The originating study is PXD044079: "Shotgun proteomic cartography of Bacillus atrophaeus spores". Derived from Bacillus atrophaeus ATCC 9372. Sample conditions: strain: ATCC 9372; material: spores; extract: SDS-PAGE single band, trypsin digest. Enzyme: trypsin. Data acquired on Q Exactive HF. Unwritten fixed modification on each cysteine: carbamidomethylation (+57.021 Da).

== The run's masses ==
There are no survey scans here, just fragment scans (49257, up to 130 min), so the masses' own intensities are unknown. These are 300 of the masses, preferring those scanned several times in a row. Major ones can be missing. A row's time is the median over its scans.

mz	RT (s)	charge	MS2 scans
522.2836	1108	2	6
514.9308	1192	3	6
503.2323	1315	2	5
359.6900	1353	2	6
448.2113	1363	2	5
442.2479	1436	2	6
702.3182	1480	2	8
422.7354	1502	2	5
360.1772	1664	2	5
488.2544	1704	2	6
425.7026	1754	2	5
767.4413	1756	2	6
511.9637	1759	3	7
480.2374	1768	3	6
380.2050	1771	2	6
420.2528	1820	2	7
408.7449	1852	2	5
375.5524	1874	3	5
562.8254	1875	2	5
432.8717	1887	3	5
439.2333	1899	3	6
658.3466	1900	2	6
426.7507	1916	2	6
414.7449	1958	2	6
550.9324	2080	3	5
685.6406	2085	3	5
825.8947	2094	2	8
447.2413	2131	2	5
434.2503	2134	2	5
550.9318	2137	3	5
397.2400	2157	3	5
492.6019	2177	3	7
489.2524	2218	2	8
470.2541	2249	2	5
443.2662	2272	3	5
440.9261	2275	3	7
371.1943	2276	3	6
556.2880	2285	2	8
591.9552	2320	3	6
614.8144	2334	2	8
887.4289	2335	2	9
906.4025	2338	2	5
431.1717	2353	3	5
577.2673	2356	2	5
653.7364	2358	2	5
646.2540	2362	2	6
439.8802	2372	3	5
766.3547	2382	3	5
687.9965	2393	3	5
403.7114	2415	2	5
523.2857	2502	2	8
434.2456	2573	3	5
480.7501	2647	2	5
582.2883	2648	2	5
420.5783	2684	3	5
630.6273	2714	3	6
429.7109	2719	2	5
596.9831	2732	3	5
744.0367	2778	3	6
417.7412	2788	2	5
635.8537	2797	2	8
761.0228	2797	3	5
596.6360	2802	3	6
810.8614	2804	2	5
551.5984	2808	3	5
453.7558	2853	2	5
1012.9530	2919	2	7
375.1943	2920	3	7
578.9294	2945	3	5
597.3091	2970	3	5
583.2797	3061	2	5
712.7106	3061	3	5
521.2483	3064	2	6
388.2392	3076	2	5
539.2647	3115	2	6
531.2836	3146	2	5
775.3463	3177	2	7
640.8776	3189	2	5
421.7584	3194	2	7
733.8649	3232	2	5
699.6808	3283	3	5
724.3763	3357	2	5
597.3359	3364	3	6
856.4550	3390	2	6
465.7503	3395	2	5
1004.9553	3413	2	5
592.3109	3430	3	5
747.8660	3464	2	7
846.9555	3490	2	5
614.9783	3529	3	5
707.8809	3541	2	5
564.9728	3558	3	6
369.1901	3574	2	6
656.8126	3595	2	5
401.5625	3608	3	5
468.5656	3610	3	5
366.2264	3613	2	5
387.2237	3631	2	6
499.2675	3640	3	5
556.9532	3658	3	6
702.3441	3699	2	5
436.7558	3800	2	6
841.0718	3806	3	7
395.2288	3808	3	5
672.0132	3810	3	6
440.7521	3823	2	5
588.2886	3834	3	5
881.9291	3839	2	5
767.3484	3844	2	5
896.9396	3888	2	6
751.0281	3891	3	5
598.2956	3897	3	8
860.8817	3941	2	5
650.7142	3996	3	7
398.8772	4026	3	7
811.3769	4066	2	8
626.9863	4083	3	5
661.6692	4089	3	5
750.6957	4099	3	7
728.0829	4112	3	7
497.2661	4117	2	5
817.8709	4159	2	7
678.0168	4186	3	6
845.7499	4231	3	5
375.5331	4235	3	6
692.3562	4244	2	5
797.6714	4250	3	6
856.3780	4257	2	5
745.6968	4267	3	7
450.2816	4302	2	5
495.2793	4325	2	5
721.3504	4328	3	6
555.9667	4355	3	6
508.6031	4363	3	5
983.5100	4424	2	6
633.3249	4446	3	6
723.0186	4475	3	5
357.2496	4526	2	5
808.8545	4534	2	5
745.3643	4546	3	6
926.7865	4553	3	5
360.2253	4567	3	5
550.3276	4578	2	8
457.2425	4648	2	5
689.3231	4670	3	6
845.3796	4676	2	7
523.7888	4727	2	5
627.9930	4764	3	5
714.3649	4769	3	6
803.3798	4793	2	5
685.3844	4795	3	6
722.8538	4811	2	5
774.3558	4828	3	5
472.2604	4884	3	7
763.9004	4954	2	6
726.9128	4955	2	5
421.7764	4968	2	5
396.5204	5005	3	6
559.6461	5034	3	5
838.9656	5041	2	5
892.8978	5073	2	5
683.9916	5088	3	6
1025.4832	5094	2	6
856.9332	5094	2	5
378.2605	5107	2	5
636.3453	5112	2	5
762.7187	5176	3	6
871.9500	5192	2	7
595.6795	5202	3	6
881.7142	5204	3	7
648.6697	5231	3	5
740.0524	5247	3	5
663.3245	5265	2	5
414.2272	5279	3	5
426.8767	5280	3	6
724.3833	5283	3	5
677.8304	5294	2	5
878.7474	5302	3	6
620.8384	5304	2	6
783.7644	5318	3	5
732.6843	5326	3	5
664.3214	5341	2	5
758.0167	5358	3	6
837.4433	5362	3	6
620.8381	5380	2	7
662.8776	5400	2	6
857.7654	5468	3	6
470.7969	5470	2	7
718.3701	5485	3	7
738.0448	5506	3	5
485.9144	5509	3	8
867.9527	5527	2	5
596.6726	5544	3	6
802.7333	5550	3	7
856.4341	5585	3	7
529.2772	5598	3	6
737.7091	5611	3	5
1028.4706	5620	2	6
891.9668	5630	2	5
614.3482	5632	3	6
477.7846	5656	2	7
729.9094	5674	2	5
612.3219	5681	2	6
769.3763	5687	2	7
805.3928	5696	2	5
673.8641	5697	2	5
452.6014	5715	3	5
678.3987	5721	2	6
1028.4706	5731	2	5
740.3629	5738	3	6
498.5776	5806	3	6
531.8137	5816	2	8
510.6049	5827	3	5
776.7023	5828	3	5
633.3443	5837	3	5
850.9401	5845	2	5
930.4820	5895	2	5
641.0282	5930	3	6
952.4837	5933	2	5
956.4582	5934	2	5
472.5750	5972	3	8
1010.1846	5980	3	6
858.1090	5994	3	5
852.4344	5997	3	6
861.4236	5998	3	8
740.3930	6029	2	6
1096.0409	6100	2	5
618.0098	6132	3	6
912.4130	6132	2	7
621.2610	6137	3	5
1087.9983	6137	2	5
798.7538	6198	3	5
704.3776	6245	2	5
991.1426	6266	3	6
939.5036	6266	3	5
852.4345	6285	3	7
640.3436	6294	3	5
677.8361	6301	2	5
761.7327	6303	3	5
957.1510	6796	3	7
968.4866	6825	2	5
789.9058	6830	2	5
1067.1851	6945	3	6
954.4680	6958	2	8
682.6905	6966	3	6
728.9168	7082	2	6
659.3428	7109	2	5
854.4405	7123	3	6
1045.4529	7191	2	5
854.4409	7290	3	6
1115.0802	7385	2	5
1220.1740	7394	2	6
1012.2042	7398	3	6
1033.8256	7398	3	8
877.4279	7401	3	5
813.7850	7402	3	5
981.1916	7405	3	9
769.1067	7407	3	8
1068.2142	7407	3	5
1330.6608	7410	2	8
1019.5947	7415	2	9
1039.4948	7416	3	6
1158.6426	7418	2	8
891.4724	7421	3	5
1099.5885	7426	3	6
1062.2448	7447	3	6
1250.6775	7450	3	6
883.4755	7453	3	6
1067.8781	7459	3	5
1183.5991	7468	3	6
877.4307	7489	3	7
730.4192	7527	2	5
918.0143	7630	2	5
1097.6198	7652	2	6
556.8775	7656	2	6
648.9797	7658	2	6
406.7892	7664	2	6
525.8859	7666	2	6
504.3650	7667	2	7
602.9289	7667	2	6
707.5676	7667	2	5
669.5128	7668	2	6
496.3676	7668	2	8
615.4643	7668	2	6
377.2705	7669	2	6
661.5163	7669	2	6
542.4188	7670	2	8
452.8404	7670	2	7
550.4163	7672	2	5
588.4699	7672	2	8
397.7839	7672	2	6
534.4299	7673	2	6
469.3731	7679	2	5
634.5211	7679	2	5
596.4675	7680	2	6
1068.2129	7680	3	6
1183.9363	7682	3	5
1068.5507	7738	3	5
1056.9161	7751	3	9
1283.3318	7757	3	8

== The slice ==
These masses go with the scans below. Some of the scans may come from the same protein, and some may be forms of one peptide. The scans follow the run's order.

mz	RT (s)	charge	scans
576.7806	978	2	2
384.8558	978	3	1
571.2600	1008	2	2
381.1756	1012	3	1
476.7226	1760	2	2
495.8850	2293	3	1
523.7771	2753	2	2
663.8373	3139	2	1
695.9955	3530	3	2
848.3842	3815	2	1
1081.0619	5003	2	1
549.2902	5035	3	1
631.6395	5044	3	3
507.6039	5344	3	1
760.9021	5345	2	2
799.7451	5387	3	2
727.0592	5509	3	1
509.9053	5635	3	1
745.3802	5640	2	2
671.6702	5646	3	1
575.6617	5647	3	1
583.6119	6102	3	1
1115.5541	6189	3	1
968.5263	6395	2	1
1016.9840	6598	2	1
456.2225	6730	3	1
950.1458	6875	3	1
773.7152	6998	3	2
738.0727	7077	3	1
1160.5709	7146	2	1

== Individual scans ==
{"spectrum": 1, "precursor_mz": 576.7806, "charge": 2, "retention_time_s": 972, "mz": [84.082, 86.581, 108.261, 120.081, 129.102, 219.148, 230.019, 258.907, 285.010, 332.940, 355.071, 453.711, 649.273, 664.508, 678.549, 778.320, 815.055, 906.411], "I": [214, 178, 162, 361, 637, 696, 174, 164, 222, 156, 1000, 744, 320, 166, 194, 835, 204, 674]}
Ranking:
- FVKEEESER (90%)
From: Arginine--tRNA ligase (argS, A0ABN3ZG68)
Peak identities: 84.082 [imm K-NH3], 120.081 [imm F], 219.148 [a2+], 453.711 [y7++], 649.273 [y5+], 778.320 [y6+], 906.411 [y7+]

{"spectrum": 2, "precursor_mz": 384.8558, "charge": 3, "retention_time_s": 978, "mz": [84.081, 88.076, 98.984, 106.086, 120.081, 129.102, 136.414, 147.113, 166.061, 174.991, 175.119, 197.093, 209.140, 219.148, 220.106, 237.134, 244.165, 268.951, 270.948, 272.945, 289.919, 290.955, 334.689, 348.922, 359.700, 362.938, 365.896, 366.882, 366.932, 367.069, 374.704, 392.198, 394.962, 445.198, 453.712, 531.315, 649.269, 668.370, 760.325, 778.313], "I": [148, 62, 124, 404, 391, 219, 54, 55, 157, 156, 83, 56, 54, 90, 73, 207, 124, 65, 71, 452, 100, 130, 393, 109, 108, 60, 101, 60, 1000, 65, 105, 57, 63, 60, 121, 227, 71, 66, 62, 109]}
Same neutral mass as scan 1, in a different charge state and at about the same time. Recurring here: that scan's y5+, y6+ and y7++.
Ranking:
- FVKEEESER (98%)
From: Arginine--tRNA ligase (argS, A0ABN3ZG68)
Peak identities: 84.081 [imm K-NH3], 120.081 [imm F], 175.119 [y1+], 219.148 [a2+], 445.198 [y7-NH3++], 453.712 [y7++], 649.269 [y5+], 760.325 [y6-H2O+], 778.313 [y6+]

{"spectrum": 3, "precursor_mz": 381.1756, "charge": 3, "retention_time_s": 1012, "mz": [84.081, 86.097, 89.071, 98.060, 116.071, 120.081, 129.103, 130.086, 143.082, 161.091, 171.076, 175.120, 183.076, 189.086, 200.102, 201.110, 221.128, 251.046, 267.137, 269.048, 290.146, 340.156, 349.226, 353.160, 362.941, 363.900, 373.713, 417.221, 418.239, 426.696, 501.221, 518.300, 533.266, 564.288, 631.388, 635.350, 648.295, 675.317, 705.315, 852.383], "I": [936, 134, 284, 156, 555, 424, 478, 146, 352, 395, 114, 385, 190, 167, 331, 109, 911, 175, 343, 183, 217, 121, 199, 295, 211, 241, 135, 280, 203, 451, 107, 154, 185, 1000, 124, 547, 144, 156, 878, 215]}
Ranking:
- STTFGDDKDR (99%)
From: Arginine--tRNA ligase (argS, A0ABN3ZG68)
Peak identities: 84.081 [imm K-NH3], 120.081 [imm F], 161.091 [a2+], 171.076 [b2-H2O+], 175.120 [y1+], 189.086 [b2+], 201.110 [y3-NH3++], 267.137 [y4++], 290.146 [y2+], 353.160 [y6++], 418.239 [y3+], 426.696 [b8++], 533.266 [y4+], 648.295 [y5+], 705.315 [y6+], 852.383 [b8+]

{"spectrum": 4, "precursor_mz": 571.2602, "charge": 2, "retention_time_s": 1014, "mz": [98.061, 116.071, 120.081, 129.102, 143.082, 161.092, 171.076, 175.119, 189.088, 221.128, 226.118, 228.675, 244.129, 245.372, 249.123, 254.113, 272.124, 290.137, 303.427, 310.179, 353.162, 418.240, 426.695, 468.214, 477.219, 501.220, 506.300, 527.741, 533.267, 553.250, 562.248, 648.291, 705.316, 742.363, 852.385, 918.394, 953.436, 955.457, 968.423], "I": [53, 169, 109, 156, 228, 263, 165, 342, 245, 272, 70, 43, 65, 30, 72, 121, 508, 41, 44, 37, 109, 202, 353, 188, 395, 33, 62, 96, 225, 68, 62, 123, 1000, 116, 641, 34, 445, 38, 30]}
Same neutral mass as scan 3, in a different charge state and at about the same time. Recurring here: scan 3's b8+, b8++, y1+, y3+, y4+, y5+, y6+ and y6++.
Ranking:
- STTFGDDKDR (99%)
From: Arginine--tRNA ligase (argS, A0ABN3ZG68)
Peak identities: 120.081 [imm F], 161.092 [a2+], 171.076 [b2-H2O+], 175.119 [y1+], 189.088 [b2+], 221.128 [int TF-CO], 244.129 [int DK], 249.123 [int TF], 272.124 [b3-H2O+], 290.137 [b3+], 353.162 [y6++], 418.240 [y3+], 426.695 [b8++], 468.214 [y8-H2O++], 477.219 [y8++], 527.741 [y9++], 533.267 [y4+], 562.248 [precursor-H2O++], 648.291 [y5+], 705.316 [y6+], 852.385 [b8+], 953.436 [y8+]

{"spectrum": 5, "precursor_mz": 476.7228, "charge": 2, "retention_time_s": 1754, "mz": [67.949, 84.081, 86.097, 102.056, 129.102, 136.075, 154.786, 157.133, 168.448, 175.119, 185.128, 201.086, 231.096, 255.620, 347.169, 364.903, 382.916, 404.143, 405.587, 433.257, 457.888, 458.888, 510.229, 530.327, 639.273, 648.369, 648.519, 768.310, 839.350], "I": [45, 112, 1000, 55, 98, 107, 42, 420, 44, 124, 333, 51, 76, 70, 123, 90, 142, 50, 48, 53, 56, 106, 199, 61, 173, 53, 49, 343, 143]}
Ranking:
- LAEEYGDR (99%)
From: Arginine--tRNA ligase (argS, A0ABN3ZG68)
Peak identities: 86.097 [imm L/I], 102.056 [imm E], 136.075 [imm Y], 157.133 [a2+], 175.119 [y1+], 185.128 [b2+], 201.086 [int AE], 255.620 [y4++], 347.169 [y3+], 510.229 [y4+], 639.273 [y5+], 768.310 [y6+], 839.350 [y7+]

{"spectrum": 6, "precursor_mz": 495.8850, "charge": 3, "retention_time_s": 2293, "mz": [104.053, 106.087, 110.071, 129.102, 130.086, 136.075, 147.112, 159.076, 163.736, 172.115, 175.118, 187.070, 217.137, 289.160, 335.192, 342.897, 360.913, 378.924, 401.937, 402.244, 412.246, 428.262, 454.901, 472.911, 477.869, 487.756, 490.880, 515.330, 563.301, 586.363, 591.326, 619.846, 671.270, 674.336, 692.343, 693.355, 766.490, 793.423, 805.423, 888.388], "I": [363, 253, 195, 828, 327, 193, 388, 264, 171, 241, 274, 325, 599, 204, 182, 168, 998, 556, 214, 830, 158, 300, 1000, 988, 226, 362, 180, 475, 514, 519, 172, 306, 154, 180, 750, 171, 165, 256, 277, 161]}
Ranking: unassigned

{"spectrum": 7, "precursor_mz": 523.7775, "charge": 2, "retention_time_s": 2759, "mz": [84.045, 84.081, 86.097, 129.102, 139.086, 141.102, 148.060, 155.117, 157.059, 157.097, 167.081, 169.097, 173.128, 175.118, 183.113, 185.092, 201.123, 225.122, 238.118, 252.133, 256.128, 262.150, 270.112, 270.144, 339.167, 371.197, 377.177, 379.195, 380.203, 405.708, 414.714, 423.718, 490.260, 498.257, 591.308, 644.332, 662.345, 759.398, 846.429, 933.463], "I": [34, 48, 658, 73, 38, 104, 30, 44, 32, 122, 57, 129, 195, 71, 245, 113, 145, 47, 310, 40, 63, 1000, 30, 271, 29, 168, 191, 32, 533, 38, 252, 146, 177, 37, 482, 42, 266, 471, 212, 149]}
Ranking:
- LSELVESNR (90%)
From: Magnesium transport protein CorA (corA, A0ABM5LU64)
Peak identities: 84.045 [imm E-H2O], 86.097 [imm L/I], 173.128 [a2+], 175.118 [y1+], 183.113 [b2-H2O+], 201.123 [b2+], 414.714 [y7-H2O++], 423.718 [y7++], 846.429 [y7+], 933.463 [y8+]

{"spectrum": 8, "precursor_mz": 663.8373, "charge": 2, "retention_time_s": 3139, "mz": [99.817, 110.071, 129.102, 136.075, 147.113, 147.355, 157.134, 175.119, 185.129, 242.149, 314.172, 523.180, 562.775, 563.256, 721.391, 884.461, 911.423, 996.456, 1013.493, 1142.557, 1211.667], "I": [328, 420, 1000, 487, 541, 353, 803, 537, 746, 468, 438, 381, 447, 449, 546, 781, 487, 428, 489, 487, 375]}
Against scan 5, this peptide measures about 374.23 Da heavier. The peaks in common include that scan's b2+. Shifted by that mass: scan 5's y3+ to 721.391 (y6+ here), y4+ to 884.461 (y7+ here), y5+ to 1013.493 (y8+ here), y6+ to 1142.557 (y9+ here).
Ranking:
- LAEEYGDRFVK (99%)
From: Arginine--tRNA ligase (argS, A0ABN3ZG68)
Peak identities: 129.102 [y1-H2O+], 136.075 [imm Y], 147.113 [y1+], 157.134 [a2+], 185.129 [b2+], 314.172 [b3+], 562.775 [y9-H2O++], 563.256 [y9-NH3++], 721.391 [y6+], 884.461 [y7+], 1013.493 [y8+], 1142.557 [y9+]

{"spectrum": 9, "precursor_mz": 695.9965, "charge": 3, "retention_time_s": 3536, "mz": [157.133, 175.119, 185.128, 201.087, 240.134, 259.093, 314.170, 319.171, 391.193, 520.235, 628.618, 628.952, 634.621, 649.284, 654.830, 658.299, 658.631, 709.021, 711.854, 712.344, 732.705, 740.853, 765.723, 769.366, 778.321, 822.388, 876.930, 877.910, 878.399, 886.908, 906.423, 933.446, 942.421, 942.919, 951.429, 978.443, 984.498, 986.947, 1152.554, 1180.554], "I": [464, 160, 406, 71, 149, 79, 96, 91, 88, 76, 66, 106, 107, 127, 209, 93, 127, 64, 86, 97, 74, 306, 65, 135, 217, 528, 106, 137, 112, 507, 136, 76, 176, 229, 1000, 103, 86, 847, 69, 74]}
Relative to scan 8, this peptide measures about 759.31 Da heavier. Shared peaks include that scan's b2+ and b3+. Moved by the same mass: that scan's y1+ to 906.423 (y7+ here).
Ranking:
- LAEEYGDRFVKEEESER (99%)
From: Arginine--tRNA ligase (argS, A0ABN3ZG68)
Peak identities: 157.133 [a2+], 175.119 [y1+], 185.128 [b2+], 201.087 [int AE], 259.093 [int EE], 314.170 [b3+], 391.193 [y3+], 520.235 [y4+], 634.621 [y15+++], 649.284 [y5+], 654.830 [b11++], 658.299 [y16+++], 658.631 [y16+++ isotope], 712.344 [y11++], 740.853 [y12++], 778.321 [b7+], 822.388 [y13++], 877.910 [y14-H2O++], 878.399 [y14-NH3++], 886.908 [y14++], 906.423 [y7+], 942.421 [y15-H2O++], 942.919 [y15-NH3++], 951.429 [y15++], 978.443 [y16-NH3++], 986.947 [y16++], 1152.554 [y9+], 1180.554 [b10+]

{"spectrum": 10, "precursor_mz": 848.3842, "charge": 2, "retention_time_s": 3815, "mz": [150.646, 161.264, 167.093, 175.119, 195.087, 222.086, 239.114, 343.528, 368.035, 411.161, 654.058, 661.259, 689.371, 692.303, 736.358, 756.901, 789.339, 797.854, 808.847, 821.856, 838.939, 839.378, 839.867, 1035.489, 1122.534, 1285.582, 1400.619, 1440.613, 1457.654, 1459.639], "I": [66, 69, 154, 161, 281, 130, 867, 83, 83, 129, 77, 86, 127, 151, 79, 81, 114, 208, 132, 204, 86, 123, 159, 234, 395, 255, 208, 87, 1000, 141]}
Ranking:
- THGDYSTNMAMQLAR (99%)
From: Arginine--tRNA ligase (argS, A0ABN3ZG68)
Peak identities: 167.093 [int HG-CO], 175.119 [y1+], 195.087 [int HG], 239.114 [b2+], 411.161 [b4+], 661.259 [b6+], 689.371 [y6+], 692.303 [y12-NH3++], 789.339 [y14-NH3++], 797.854 [y14++], 839.378 [precursor-H2O++], 839.867 [precursor-NH3++], 1035.489 [y9+], 1122.534 [y10+], 1285.582 [y11+], 1400.619 [y12+], 1440.613 [y13-NH3+], 1457.654 [y13+]

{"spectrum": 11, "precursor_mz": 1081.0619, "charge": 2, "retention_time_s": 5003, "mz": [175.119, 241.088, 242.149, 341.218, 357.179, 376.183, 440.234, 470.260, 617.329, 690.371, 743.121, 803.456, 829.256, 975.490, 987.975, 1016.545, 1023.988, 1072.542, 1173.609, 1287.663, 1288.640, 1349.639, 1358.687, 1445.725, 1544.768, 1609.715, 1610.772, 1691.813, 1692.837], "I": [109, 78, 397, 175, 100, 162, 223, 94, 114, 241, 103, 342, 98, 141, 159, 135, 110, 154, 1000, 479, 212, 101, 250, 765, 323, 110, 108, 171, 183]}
Ranking:
- IQVEFVSANPTGDLHLGHAR (99%)
From: Arginine--tRNA ligase (argS, A0ABN3ZG68)
Peak identities: 175.119 [y1+], 242.149 [b2+], 341.218 [b3+], 357.179 [int QVE], 376.183 [int VEF], 440.234 [y4+], 470.260 [b4+], 617.329 [b5+], 690.371 [y6+], 803.456 [y7+], 1072.542 [precursor-NH3++], 1173.609 [y11+], 1287.663 [y12+], 1358.687 [y13+], 1445.725 [y14+], 1544.768 [y15+]

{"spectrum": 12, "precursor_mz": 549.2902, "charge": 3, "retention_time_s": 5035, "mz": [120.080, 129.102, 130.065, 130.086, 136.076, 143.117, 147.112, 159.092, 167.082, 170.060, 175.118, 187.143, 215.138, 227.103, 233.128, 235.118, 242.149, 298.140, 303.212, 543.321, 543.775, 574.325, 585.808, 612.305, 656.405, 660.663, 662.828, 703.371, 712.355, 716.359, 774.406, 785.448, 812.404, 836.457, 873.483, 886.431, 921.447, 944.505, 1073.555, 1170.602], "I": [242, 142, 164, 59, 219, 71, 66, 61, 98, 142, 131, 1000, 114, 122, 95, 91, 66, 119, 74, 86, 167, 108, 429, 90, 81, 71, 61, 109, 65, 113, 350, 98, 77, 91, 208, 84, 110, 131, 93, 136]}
Ranking:
- TIGGFPEAVAEAAEKR (99%)
From: Arginine--tRNA ligase (argS, A0ABN3ZG68)
Peak identities: 120.080 [imm F], 175.118 [y1+], 187.143 [a2+], 215.138 [b2+], 227.103 [int PE], 298.140 [int PEA], 303.212 [y2+], 574.325 [y5+], 585.808 [y11++], 703.371 [y6+], 716.359 [y14++], 774.406 [y7+], 873.483 [y8+], 944.505 [y9+], 1073.555 [y10+], 1170.602 [y11+]
Probable co-eluting peptide: AGLAEISLPAR, 2+, precursor 549.32. Ions: 242.149 [b3+], 543.321 [y5+], 656.405 [y6+], 785.448 [y7+]

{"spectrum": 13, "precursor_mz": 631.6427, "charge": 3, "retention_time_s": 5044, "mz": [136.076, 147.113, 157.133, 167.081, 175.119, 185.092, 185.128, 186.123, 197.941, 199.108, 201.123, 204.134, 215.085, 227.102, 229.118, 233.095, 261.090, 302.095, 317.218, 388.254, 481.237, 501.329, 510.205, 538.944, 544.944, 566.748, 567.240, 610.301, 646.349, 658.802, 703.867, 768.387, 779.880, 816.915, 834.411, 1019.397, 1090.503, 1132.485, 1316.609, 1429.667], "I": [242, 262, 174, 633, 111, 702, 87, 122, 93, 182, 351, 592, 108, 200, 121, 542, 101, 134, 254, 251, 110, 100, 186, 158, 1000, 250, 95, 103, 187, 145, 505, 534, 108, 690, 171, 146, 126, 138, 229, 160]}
Ranking:
- EMPEDGYRGEDIIAIGK (99%)
From: Arginine--tRNA ligase (argS, A0ABN3ZG68)
Peak identities: 136.076 [imm Y], 147.113 [y1+], 186.123 [y2-H2O+], 204.134 [y2+], 233.095 [a2+], 261.090 [b2+], 317.218 [y3+], 388.254 [y4+], 544.944 [y15+++], 646.349 [y12++], 703.867 [y13++], 768.387 [y14++], 816.915 [y15++]

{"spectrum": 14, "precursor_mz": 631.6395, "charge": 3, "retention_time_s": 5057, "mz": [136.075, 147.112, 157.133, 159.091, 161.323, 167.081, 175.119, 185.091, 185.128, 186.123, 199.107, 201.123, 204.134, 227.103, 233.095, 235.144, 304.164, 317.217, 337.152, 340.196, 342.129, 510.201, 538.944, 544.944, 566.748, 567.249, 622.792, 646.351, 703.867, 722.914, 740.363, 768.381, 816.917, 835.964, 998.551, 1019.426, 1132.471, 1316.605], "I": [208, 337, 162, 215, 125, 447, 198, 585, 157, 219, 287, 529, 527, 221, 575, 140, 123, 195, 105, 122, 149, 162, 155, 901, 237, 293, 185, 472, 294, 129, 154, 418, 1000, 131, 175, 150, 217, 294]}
The same precursor as scan 13 and at about the same time. Recurring here: that scan's y1+, y2+, y3+, y12++, y13++, y14++, y15++ and y15+++.
Ranking:
- EMPEDGYRGEDIIAIGK (90%)
From: Arginine--tRNA ligase (argS, A0ABN3ZG68)
Peak identities: 136.075 [imm Y], 147.112 [y1+], 186.123 [y2-H2O+], 204.134 [y2+], 233.095 [a2+], 317.217 [y3+], 342.129 [int PED], 544.944 [y15+++], 646.351 [y12++], 703.867 [y13++], 768.381 [y14++], 816.917 [y15++]

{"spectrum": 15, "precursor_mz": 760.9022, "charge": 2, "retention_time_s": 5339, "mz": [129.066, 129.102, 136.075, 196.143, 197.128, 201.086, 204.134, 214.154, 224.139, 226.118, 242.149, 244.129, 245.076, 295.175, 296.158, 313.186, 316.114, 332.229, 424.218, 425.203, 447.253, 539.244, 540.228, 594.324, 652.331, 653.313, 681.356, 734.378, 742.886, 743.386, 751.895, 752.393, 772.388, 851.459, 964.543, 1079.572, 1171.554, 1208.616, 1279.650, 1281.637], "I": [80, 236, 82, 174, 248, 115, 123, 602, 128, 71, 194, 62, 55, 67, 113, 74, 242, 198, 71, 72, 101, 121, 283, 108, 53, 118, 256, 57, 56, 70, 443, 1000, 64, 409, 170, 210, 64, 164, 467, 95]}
Ranking:
- QIAEDIVASFDKGK (99%)
From: Arginine--tRNA ligase (argS, A0ABN3ZG68)
Peak identities: 129.102 [y1-H2O+], 201.086 [int AE], 204.134 [y2+], 214.154 [a2+], 224.139 [b2-H2O+], 242.149 [b2+], 244.129 [int DK], 245.076 [int ED], 295.175 [b3-H2O+], 296.158 [b3-NH3+], 313.186 [b3+], 316.114 [int AED], 332.229 [y3+], 424.218 [b4-H2O+], 425.203 [b4-NH3+], 447.253 [y4+], 539.244 [b5-H2O+], 540.228 [b5-NH3+], 594.324 [y5+], 652.331 [b6-H2O+], 653.313 [b6-NH3+], 681.356 [y6+], 734.378 [y7-H2O+], 751.895 [precursor-H2O++], 752.393 [y7+], 851.459 [y8+], 964.543 [y9+], 1079.572 [y10+], 1171.554 [b11-H2O+], 1208.616 [y11+], 1279.650 [y12+]

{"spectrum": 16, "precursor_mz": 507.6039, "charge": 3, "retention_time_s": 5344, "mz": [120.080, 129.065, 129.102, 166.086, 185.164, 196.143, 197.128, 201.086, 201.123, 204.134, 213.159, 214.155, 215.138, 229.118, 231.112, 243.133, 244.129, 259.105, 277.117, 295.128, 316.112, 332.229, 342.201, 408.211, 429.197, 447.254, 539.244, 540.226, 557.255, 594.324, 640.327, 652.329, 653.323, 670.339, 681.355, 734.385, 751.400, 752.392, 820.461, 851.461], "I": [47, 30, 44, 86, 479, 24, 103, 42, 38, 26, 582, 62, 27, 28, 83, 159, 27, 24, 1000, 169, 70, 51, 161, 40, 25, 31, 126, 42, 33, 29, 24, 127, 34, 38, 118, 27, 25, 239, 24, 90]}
Same neutral mass as scan 15, in a different charge state and at about the same time. Shared peaks include scan 15's y2+, y3+, y4+, y5+, y6+, y7+ and y8+.
Ranking:
- QIAEDIVASFDKGK (99%)
From: Arginine--tRNA ligase (argS, A0ABN3ZG68)
Peak identities: 120.080 [imm F], 129.102 [y1-H2O+], 204.134 [y2+], 214.155 [a2+], 316.112 [int AED], 332.229 [y3+], 429.197 [int IAED], 447.254 [y4+], 539.244 [b5-H2O+], 540.226 [b5-NH3+], 557.255 [b5+], 594.324 [y5+], 640.327 [y12++], 652.329 [b6-H2O+], 670.339 [b6+], 681.355 [y6+], 734.385 [y7-H2O+], 751.400 [b7-H2O+], 752.392 [y7+], 851.461 [y8+]

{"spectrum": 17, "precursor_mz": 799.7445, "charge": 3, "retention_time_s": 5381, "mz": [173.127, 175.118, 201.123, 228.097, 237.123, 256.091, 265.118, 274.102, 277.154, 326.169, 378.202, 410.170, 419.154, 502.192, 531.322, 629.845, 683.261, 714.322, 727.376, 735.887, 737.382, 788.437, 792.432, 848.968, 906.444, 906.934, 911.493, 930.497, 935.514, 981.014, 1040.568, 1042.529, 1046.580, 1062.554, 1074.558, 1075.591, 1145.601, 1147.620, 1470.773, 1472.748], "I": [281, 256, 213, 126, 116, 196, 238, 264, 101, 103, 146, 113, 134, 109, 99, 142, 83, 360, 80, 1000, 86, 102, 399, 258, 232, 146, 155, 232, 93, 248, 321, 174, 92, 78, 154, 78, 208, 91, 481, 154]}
Ranking:
- DGTYTYLLPDIAYHKDKLDR (99%)
From: Arginine--tRNA ligase (argS, A0ABN3ZG68)
Peak identities: 175.118 [y1+], 237.123 [int TY-CO], 256.091 [b3-H2O+], 265.118 [int TY], 274.102 [b3+], 277.154 [int YL], 326.169 [int LPD], 378.202 [int TYL], 419.154 [b4-H2O+], 531.322 [y4+], 629.845 [y10++], 683.261 [b6-H2O+], 727.376 [y12-NH3++], 735.887 [y12++], 792.432 [y13++], 848.968 [y14++], 911.493 [y7+], 930.497 [y15++], 981.014 [y16++], 1062.554 [y17++], 1074.558 [y8+], 1145.601 [y9+], 1470.773 [y12+]

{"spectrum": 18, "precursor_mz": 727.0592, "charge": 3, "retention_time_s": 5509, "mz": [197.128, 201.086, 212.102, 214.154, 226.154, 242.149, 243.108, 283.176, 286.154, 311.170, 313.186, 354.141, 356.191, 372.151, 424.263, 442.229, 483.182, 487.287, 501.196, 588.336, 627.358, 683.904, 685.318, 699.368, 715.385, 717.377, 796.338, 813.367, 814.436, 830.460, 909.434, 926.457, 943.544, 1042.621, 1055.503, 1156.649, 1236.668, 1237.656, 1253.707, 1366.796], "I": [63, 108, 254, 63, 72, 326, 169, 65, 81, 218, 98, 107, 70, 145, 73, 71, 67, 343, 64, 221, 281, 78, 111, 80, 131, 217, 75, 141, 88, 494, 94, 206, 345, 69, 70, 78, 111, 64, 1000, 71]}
Ranking:
- AGLAEENQIPNVILETPKDK (99%)
From: Arginine--tRNA ligase (argS, A0ABN3ZG68)
Peak identities: 201.086 [int AE], 212.102 [int PN], 214.154 [a3+], 226.154 [int PK], 242.149 [b3+], 243.108 [int NQ], 286.154 [y5-NH3++], 311.170 [int PNV], 313.186 [b4+], 354.141 [int ENQ-H2O], 356.191 [int NQI], 372.151 [int ENQ], 442.229 [b5+], 487.287 [y4+], 501.196 [int EENQ], 588.336 [y5+], 627.358 [y11++], 683.904 [y12++], 685.318 [b7+], 699.368 [y6-H2O+], 717.377 [y6+], 796.338 [b8-NH3+], 813.367 [b8+], 830.460 [y7+], 909.434 [b9-NH3+], 926.457 [b9+], 943.544 [y8+], 1042.621 [y9+], 1156.649 [y10+], 1253.707 [y11+], 1366.796 [y12+]

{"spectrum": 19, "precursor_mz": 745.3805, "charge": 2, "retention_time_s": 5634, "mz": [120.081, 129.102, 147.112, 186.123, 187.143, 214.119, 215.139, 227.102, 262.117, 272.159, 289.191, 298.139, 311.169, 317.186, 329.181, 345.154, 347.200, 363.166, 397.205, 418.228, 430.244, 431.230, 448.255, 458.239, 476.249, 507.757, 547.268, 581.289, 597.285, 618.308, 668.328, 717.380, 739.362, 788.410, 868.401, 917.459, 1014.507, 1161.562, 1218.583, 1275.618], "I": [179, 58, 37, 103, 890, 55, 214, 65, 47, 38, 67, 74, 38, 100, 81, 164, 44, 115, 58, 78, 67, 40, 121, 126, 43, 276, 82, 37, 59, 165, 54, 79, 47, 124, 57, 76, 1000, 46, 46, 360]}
Against scan 12, this peptide measures about 156.10 Da lighter. The peaks in common include scan 12's b2+. Moved by the same mass: that scan's y2+ to 147.112 (y1+ here), y5+ to 418.228 (y4+ here), y6+ to 547.268 (y5+ here), y7+ to 618.308 (y6+ here), y8+ to 717.380 (y7+ here).
Ranking:
- TIGGFPEAVAEAAEK (99%)
From: Arginine--tRNA ligase (argS, A0ABN3ZG68)
Peak identities: 120.081 [imm F], 129.102 [y1-H2O+], 147.112 [y1+], 187.143 [a2+], 215.139 [b2+], 227.102 [int PE], 262.117 [int GGF], 272.159 [b3+], 298.139 [int PEA], 311.169 [b4-H2O+], 329.181 [b4+], 397.205 [int PEAV], 418.228 [y4+], 448.255 [a5+], 458.239 [b5-H2O+], 476.249 [b5+], 507.757 [y10++], 547.268 [y5+], 581.289 [y11++], 597.285 [int PEAVAE], 618.308 [y6+], 717.380 [y7+], 788.410 [y8+], 917.459 [y9+], 1014.507 [y10+], 1161.562 [y11+], 1218.583 [y12+], 1275.618 [y13+]

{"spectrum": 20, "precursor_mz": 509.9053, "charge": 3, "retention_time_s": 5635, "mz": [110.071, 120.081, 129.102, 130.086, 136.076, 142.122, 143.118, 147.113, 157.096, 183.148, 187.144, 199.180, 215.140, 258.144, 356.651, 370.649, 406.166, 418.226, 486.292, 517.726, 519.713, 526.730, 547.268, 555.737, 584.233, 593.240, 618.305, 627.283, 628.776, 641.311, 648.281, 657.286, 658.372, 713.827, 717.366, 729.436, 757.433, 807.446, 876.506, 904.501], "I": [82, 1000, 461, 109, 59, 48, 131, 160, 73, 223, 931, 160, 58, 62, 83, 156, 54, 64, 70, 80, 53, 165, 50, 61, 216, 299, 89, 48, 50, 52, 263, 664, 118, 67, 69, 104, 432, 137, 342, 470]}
Relative to scan 19, this peptide measures about 37.95 Da heavier. The peaks in common include scan 19's b2+, y1+, y4+, y5+, y6+ and y7+. Moved by the same mass, divided by the ion's charge: scan 19's y10++ to 526.730.
Ranking:
- TIGGFPEAVAEAAEK plus a calcium ion in place of two protons (+37.947 Da), site not determined (90%)
From: Arginine--tRNA ligase (argS, A0ABN3ZG68)
Peak identities: 120.081 [imm F], 129.102 [y1-H2O+], 130.086 [y1-NH3+], 147.113 [y1+], 187.144 [a2+], 215.140 [b2+], 258.144 [y2-H2O+], 418.226 [y4+], 517.726 [y10-H2O++], 526.730 [y10++], 547.268 [y5+], 618.305 [y6+], 628.776 [y12++], 648.281 [y13-H2O++], 657.286 [y13++], 713.827 [y14++], 717.366 [y7+]

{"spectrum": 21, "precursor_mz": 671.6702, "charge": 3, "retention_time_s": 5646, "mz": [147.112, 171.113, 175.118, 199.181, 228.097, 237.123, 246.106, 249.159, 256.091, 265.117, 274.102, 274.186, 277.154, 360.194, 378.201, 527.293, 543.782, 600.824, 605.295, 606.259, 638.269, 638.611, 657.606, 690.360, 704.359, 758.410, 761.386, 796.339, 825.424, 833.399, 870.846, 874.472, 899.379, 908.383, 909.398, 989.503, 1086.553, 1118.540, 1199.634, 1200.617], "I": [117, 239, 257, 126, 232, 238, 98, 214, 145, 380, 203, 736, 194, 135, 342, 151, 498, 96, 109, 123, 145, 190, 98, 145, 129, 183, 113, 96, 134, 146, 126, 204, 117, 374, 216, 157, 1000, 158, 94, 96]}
Relative to scan 17, this peptide measures about 384.22 Da lighter. The peaks in common include that scan's b3+. Moved by the same mass, divided by the ion's charge: scan 17's y9+ to 761.386 (y6+ here), y12+ to 1086.553 (y9+ here), y12++ to 543.782 (y9++ here).
Ranking:
- DGTYTYLLPDIAYHKDK (99%)
From: Arginine--tRNA ligase (argS, A0ABN3ZG68)
Peak identities: 147.112 [y1+], 246.106 [a3+], 256.091 [b3-H2O+], 274.102 [b3+], 378.201 [int TYL], 527.293 [y4+], 543.782 [y9++], 690.360 [y5+], 761.386 [y6+], 874.472 [y7+], 989.503 [y8+], 1086.553 [y9+], 1199.634 [y10+]

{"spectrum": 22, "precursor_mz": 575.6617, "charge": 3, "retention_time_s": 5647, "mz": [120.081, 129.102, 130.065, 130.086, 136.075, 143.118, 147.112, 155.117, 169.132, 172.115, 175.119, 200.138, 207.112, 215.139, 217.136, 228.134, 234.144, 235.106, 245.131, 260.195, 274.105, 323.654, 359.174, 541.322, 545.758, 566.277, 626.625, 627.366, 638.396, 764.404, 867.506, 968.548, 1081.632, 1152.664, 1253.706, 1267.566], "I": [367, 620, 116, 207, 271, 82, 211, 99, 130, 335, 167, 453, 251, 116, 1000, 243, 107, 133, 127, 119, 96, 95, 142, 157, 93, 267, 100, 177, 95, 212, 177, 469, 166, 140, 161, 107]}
Ranking:
- MINITAITTQHQLLK (99%)
From: Magnesium transport protein CorA (corA, A0ABM5LU64)
Peak identities: 129.102 [y1-H2O+], 130.086 [y1-NH3+], 147.112 [y1+], 200.138 [int IN-CO], 215.139 [int IT], 217.136 [a2+], 228.134 [int IN], 245.131 [b2+], 260.195 [y2+], 359.174 [b3+], 541.322 [y9++], 627.366 [y11++], 638.396 [y5+], 867.506 [y7+], 968.548 [y8+], 1081.632 [y9+], 1152.664 [y10+], 1253.706 [y11+]

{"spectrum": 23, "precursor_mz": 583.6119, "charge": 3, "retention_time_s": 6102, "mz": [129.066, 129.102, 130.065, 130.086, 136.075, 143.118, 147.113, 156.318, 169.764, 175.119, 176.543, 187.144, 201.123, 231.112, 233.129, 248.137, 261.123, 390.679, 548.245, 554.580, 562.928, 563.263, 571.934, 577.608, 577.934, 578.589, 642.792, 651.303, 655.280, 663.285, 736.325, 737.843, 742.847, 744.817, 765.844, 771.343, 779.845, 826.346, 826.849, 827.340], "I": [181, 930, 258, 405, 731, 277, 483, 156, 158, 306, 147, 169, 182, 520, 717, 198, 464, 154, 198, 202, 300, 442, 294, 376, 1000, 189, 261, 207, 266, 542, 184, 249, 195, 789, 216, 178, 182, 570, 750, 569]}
Ranking: unassigned

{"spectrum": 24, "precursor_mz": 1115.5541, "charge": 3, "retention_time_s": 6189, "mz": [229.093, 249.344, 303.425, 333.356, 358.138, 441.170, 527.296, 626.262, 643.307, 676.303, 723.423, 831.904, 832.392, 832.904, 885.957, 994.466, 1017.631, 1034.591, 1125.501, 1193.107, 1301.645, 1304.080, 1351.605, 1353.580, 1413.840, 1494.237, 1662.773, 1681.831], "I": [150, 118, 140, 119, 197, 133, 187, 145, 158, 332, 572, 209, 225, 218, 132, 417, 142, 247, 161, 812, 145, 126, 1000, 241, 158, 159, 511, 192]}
Ranking: none found

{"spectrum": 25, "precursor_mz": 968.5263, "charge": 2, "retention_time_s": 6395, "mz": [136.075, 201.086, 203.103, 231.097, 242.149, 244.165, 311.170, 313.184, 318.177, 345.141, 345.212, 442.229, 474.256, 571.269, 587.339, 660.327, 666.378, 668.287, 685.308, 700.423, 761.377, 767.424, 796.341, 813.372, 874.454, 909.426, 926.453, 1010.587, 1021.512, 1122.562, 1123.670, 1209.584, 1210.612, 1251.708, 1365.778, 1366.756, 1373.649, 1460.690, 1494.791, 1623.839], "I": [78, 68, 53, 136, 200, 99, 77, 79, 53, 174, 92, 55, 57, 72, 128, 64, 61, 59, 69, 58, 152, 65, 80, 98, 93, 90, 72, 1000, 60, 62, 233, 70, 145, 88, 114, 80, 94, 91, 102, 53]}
Relative to scan 18, this peptide measures about 243.12 Da lighter. Shared peaks include that scan's b3+, b4+, b5+, b7+, b8+ and b9+. Moved by the same mass: scan 18's y4+ to 244.165 (y2+ here), y5+ to 345.212 (y3+ here), y6+ to 474.256 (y4+ here), y7+ to 587.339 (y5+ here), y8+ to 700.423 (y6+ here).
Ranking:
- AGLAEENQIPNVILETPK (99%)
From: Arginine--tRNA ligase (argS, A0ABN3ZG68)
Peak identities: 201.086 [int AE], 242.149 [b3+], 244.165 [y2+], 311.170 [int PNV], 313.184 [b4+], 345.212 [y3+], 442.229 [b5+], 474.256 [y4+], 571.269 [b6+], 587.339 [y5+], 666.378 [int PNVILE], 668.287 [b7-NH3+], 685.308 [b7+], 700.423 [y6+], 796.341 [b8-NH3+], 813.372 [b8+], 909.426 [b9-NH3+], 926.453 [b9+], 1010.587 [y9+], 1123.670 [y10+], 1365.778 [y12+], 1623.839 [y14+]
Probable co-eluting peptide: TENMSYSTFITNLDNGK, 2+, precursor 967.94. Ions: 231.097 [b2+], 318.177 [y3+], 345.141 [b3+], 660.327 [y6+], 761.377 [y7+]

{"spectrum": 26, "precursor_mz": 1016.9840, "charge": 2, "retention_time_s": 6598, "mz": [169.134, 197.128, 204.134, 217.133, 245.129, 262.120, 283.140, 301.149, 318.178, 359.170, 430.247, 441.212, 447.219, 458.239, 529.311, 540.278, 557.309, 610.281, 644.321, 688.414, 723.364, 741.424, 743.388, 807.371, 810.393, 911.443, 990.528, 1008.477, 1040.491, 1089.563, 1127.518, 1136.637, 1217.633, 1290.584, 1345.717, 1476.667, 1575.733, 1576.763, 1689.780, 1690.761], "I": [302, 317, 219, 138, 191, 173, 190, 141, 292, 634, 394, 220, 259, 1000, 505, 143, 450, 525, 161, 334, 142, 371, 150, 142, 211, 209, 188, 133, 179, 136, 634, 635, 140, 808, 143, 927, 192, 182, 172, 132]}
Ranking:
- VPFNVWYSETSLYENGK (99%)
From: Arginine--tRNA ligase (argS, A0ABN3ZG68)
Peak identities: 169.134 [a2+], 197.128 [b2+], 204.134 [y2+], 217.133 [int PF-CO], 245.129 [int PF], 262.120 [int FN], 301.149 [y3-NH3+], 318.178 [y3+], 359.170 [int PFN], 430.247 [a4+], 441.212 [b4-NH3+], 447.219 [y4+], 458.239 [b4+], 529.311 [a5+], 540.278 [b5-NH3+], 557.309 [b5+], 610.281 [y5+], 644.321 [int PFNVW], 723.364 [y6+], 743.388 [b6+], 810.393 [y7+], 911.443 [y8+], 1008.477 [precursor-NH3++], 1040.491 [y9+], 1127.518 [y10+], 1290.584 [y11+], 1476.667 [y12+], 1575.733 [y13+], 1689.780 [y14+]

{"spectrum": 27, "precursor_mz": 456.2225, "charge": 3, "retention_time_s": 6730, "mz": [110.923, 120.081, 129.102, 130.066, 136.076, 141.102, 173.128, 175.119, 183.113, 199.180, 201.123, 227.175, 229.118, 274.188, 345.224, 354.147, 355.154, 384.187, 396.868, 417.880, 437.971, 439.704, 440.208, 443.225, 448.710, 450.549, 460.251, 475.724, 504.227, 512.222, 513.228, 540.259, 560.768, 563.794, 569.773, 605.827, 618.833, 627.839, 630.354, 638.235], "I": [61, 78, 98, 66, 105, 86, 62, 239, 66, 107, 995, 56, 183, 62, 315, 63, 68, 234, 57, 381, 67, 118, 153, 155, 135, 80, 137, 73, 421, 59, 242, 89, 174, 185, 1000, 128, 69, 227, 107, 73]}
Ranking:
- DLIEEVGLDAVR, carrying a calcium ion in place of two protons (+37.947 Da) at an undetermined site (90%)
From: Arginine--tRNA ligase (argS, A0ABN3ZG68)
Peak identities: 175.119 [y1+], 199.180 [int LI-CO], 201.123 [a2+], 227.175 [int LI], 229.118 [b2+], 274.188 [y2+], 345.224 [y3+], 417.880 [y11+++], 439.704 [y8-H2O++], 443.225 [y4-NH3+], 448.710 [y8++], 450.549 [precursor-NH3+++], 460.251 [y4+], 504.227 [y9-H2O++], 513.228 [y9++], 560.768 [y10-H2O++], 569.773 [y10++], 630.354 [y6+], 638.235 [b5+]

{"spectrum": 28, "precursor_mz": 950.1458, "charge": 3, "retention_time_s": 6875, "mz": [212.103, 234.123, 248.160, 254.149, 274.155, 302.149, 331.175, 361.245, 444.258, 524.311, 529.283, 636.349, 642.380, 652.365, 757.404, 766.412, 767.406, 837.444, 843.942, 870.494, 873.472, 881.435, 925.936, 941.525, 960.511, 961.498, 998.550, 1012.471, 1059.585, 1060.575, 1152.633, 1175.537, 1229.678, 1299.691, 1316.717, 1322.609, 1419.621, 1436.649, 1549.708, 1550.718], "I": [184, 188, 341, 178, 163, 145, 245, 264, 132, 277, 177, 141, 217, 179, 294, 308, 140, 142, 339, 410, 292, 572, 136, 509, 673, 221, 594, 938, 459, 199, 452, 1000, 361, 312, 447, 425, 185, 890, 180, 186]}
Ranking:
- ASIEKLDIAGPGFINFYMDNQYLTK (99%)
From: Arginine--tRNA ligase (argS, A0ABN3ZG68)
Peak identities: 212.103 [int GPG], 248.160 [y2+], 254.149 [b3-H2O+], 302.149 [int PGF], 361.245 [y3+], 524.311 [y4+], 642.380 [b6+], 652.365 [y5+], 757.404 [b7+], 766.412 [y6+], 837.444 [b16++], 870.494 [b8+], 881.435 [y7+], 925.936 [y15++], 941.525 [b9+], 998.550 [b10+], 1012.471 [y8+], 1152.633 [b12+], 1175.537 [y9+], 1299.691 [b13+], 1322.609 [y10+], 1419.621 [y11-NH3+], 1436.649 [y11+], 1549.708 [y12+], 1550.718 [y12+ isotope]

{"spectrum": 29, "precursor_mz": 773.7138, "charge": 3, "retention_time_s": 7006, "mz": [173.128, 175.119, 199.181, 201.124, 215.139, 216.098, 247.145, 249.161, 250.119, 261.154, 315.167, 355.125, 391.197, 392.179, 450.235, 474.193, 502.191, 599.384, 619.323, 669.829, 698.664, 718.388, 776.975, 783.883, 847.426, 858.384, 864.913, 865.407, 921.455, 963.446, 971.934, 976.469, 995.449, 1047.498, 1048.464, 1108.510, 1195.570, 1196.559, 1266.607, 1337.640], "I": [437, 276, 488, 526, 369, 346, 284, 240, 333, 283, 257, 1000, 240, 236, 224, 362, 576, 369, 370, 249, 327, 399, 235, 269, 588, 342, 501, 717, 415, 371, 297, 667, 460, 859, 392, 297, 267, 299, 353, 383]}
Ranking:
- VTNYIYDLAASLHSFYNAEK (90%)
From: Arginine--tRNA ligase (argS, A0ABN3ZG68)
Peak identities: 173.128 [a2+], 201.124 [b2+], 315.167 [b3+], 391.197 [int NYI], 392.179 [int IYD], 858.384 [y7+], 864.913 [y15++], 865.407 [y15++ isotope], 921.455 [y16++], 995.449 [y8+], 1195.570 [y10+], 1266.607 [y11+], 1337.640 [y12+]

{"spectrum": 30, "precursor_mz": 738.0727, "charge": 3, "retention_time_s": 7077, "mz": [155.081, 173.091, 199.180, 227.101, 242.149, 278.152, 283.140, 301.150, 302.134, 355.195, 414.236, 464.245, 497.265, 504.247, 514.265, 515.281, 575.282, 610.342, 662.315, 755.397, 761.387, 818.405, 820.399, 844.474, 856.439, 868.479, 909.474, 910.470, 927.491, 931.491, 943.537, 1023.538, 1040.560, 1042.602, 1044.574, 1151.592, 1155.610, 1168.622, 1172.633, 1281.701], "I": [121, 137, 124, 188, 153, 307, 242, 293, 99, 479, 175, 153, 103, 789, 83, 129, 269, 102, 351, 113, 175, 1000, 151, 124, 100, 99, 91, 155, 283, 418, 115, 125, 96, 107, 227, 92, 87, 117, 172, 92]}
Ranking:
- ATQITLNNALQLIGVSAPEKM (99%)
From: Arginine--tRNA ligase (argS, A0ABN3ZG68)
Peak identities: 155.081 [b2-H2O+], 173.091 [b2+], 227.101 [int PE], 242.149 [int QI], 278.152 [y2+], 283.140 [b3-H2O+], 301.150 [b3+], 355.195 [int PEK], 414.236 [b4+], 497.265 [b5-H2O+], 504.247 [y4+], 515.281 [b5+], 575.282 [y5+], 662.315 [y6+], 761.387 [y7+], 818.405 [y8+], 856.439 [b8+], 909.474 [b9-H2O+], 910.470 [b9-NH3+], 927.491 [b9+], 931.491 [y9+], 1023.538 [b10-NH3+], 1040.560 [b10+], 1044.574 [y10+], 1151.592 [b11-NH3+], 1155.610 [y11-NH3+], 1168.622 [b11+], 1172.633 [y11+], 1281.701 [b12+]

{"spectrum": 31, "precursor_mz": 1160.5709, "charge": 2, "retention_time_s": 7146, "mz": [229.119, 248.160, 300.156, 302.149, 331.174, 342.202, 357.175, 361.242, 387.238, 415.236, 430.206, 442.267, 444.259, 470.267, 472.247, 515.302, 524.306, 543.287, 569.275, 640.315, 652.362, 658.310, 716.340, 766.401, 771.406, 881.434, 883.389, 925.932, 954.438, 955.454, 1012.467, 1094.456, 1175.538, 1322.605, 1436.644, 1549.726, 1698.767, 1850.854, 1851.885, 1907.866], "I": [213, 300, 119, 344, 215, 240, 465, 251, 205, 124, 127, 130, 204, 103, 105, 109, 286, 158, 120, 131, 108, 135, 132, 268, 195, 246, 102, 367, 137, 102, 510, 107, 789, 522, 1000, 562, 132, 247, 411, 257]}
Against scan 28, the neutral mass is about 528.29 Da lighter. Recurring here: that scan's y6+, y7+, y8+, y9+, y10+, y11+, y12+ and y15++. Moved by the same mass: scan 28's b7+ to 229.119 (b2+ here), b8+ to 342.202 (b3+ here), b10+ to 470.267 (b5+ here), b13+ to 771.406 (b8+ here).
Ranking:
- LDIAGPGFINFYMDNQYLTK (99%)
From: Arginine--tRNA ligase (argS, A0ABN3ZG68)
Peak identities: 229.119 [b2+], 248.160 [y2+], 300.156 [int DIA], 302.149 [int PGF], 342.202 [b3+], 357.175 [int DIAG], 361.242 [y3+], 442.267 [a5+], 470.267 [b5+], 524.306 [y4+], 652.362 [y5+], 766.401 [y6+], 771.406 [b8+], 881.434 [y7+], 925.932 [y15++], 954.438 [y16++], 1012.467 [y8+], 1175.538 [y9+], 1322.605 [y10+], 1436.644 [y11+], 1549.726 [y12+], 1850.854 [y15+], 1907.866 [y16+]

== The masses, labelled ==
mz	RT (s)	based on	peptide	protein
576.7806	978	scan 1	FVKEEESER	argS
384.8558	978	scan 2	FVKEEESER	argS
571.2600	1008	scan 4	STTFGDDKDR	argS
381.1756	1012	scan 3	STTFGDDKDR	argS
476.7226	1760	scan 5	LAEEYGDR	argS
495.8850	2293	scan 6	unassigned	-
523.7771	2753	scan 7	LSELVESNR	corA
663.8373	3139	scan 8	LAEEYGDRFVK	argS
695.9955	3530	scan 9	LAEEYGDRFVKEEESER	argS
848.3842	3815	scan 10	THGDYSTNMAMQLAR	argS
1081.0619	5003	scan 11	IQVEFVSANPTGDLHLGHAR	argS
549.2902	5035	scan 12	TIGGFPEAVAEAAEKR	argS
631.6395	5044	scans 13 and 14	EMPEDGYRGEDIIAIGK	argS
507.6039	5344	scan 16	QIAEDIVASFDKGK	argS
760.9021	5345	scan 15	QIAEDIVASFDKGK	argS
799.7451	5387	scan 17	DGTYTYLLPDIAYHKDKLDR	argS
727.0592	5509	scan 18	AGLAEENQIPNVILETPKDK	argS
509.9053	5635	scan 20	TIGGFPEAVAEAAEK with a calcium ion in place of two protons (+37.947 Da) (unlocalised)	argS
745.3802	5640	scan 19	TIGGFPEAVAEAAEK	argS
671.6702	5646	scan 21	DGTYTYLLPDIAYHKDK	argS
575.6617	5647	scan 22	MINITAITTQHQLLK	corA
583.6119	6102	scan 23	unassigned	-
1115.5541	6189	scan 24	unassigned	-
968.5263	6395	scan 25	AGLAEENQIPNVILETPK	argS
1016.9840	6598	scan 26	VPFNVWYSETSLYENGK	argS
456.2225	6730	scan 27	DLIEEVGLDAVR plus a calcium ion in place of two protons (+37.947 Da), site not determined	argS
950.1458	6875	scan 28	ASIEKLDIAGPGFINFYMDNQYLTK	argS
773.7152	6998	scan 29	VTNYIYDLAASLHSFYNAEK	argS
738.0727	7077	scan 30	ATQITLNNALQLIGVSAPEKM	argS
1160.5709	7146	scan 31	LDIAGPGFINFYMDNQYLTK	argS

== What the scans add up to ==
- Scans 1, 2, 3, 4, 5, 8, 9, 10, 11, 12, 13, 14, 15, 16, 17, 18, 19, 20, 21, 25, 26, 27, 28, 29, 30 and 31: 21 peptides of Arginine--tRNA ligase (argS, A0ABN3ZG68). These scans cover residues 22-56, 64-102, 125-144, 196-212, 214-230, 255-271, 296-305, 311-330, 395-406, 478-493, 498-517 and 536-556 of its 556 residues.
- Scans 7 and 22: 2 peptides of Magnesium transport protein CorA (corA, A0ABM5LU64). These scans cover residues 1-15 and 225-233 of its 319 residues.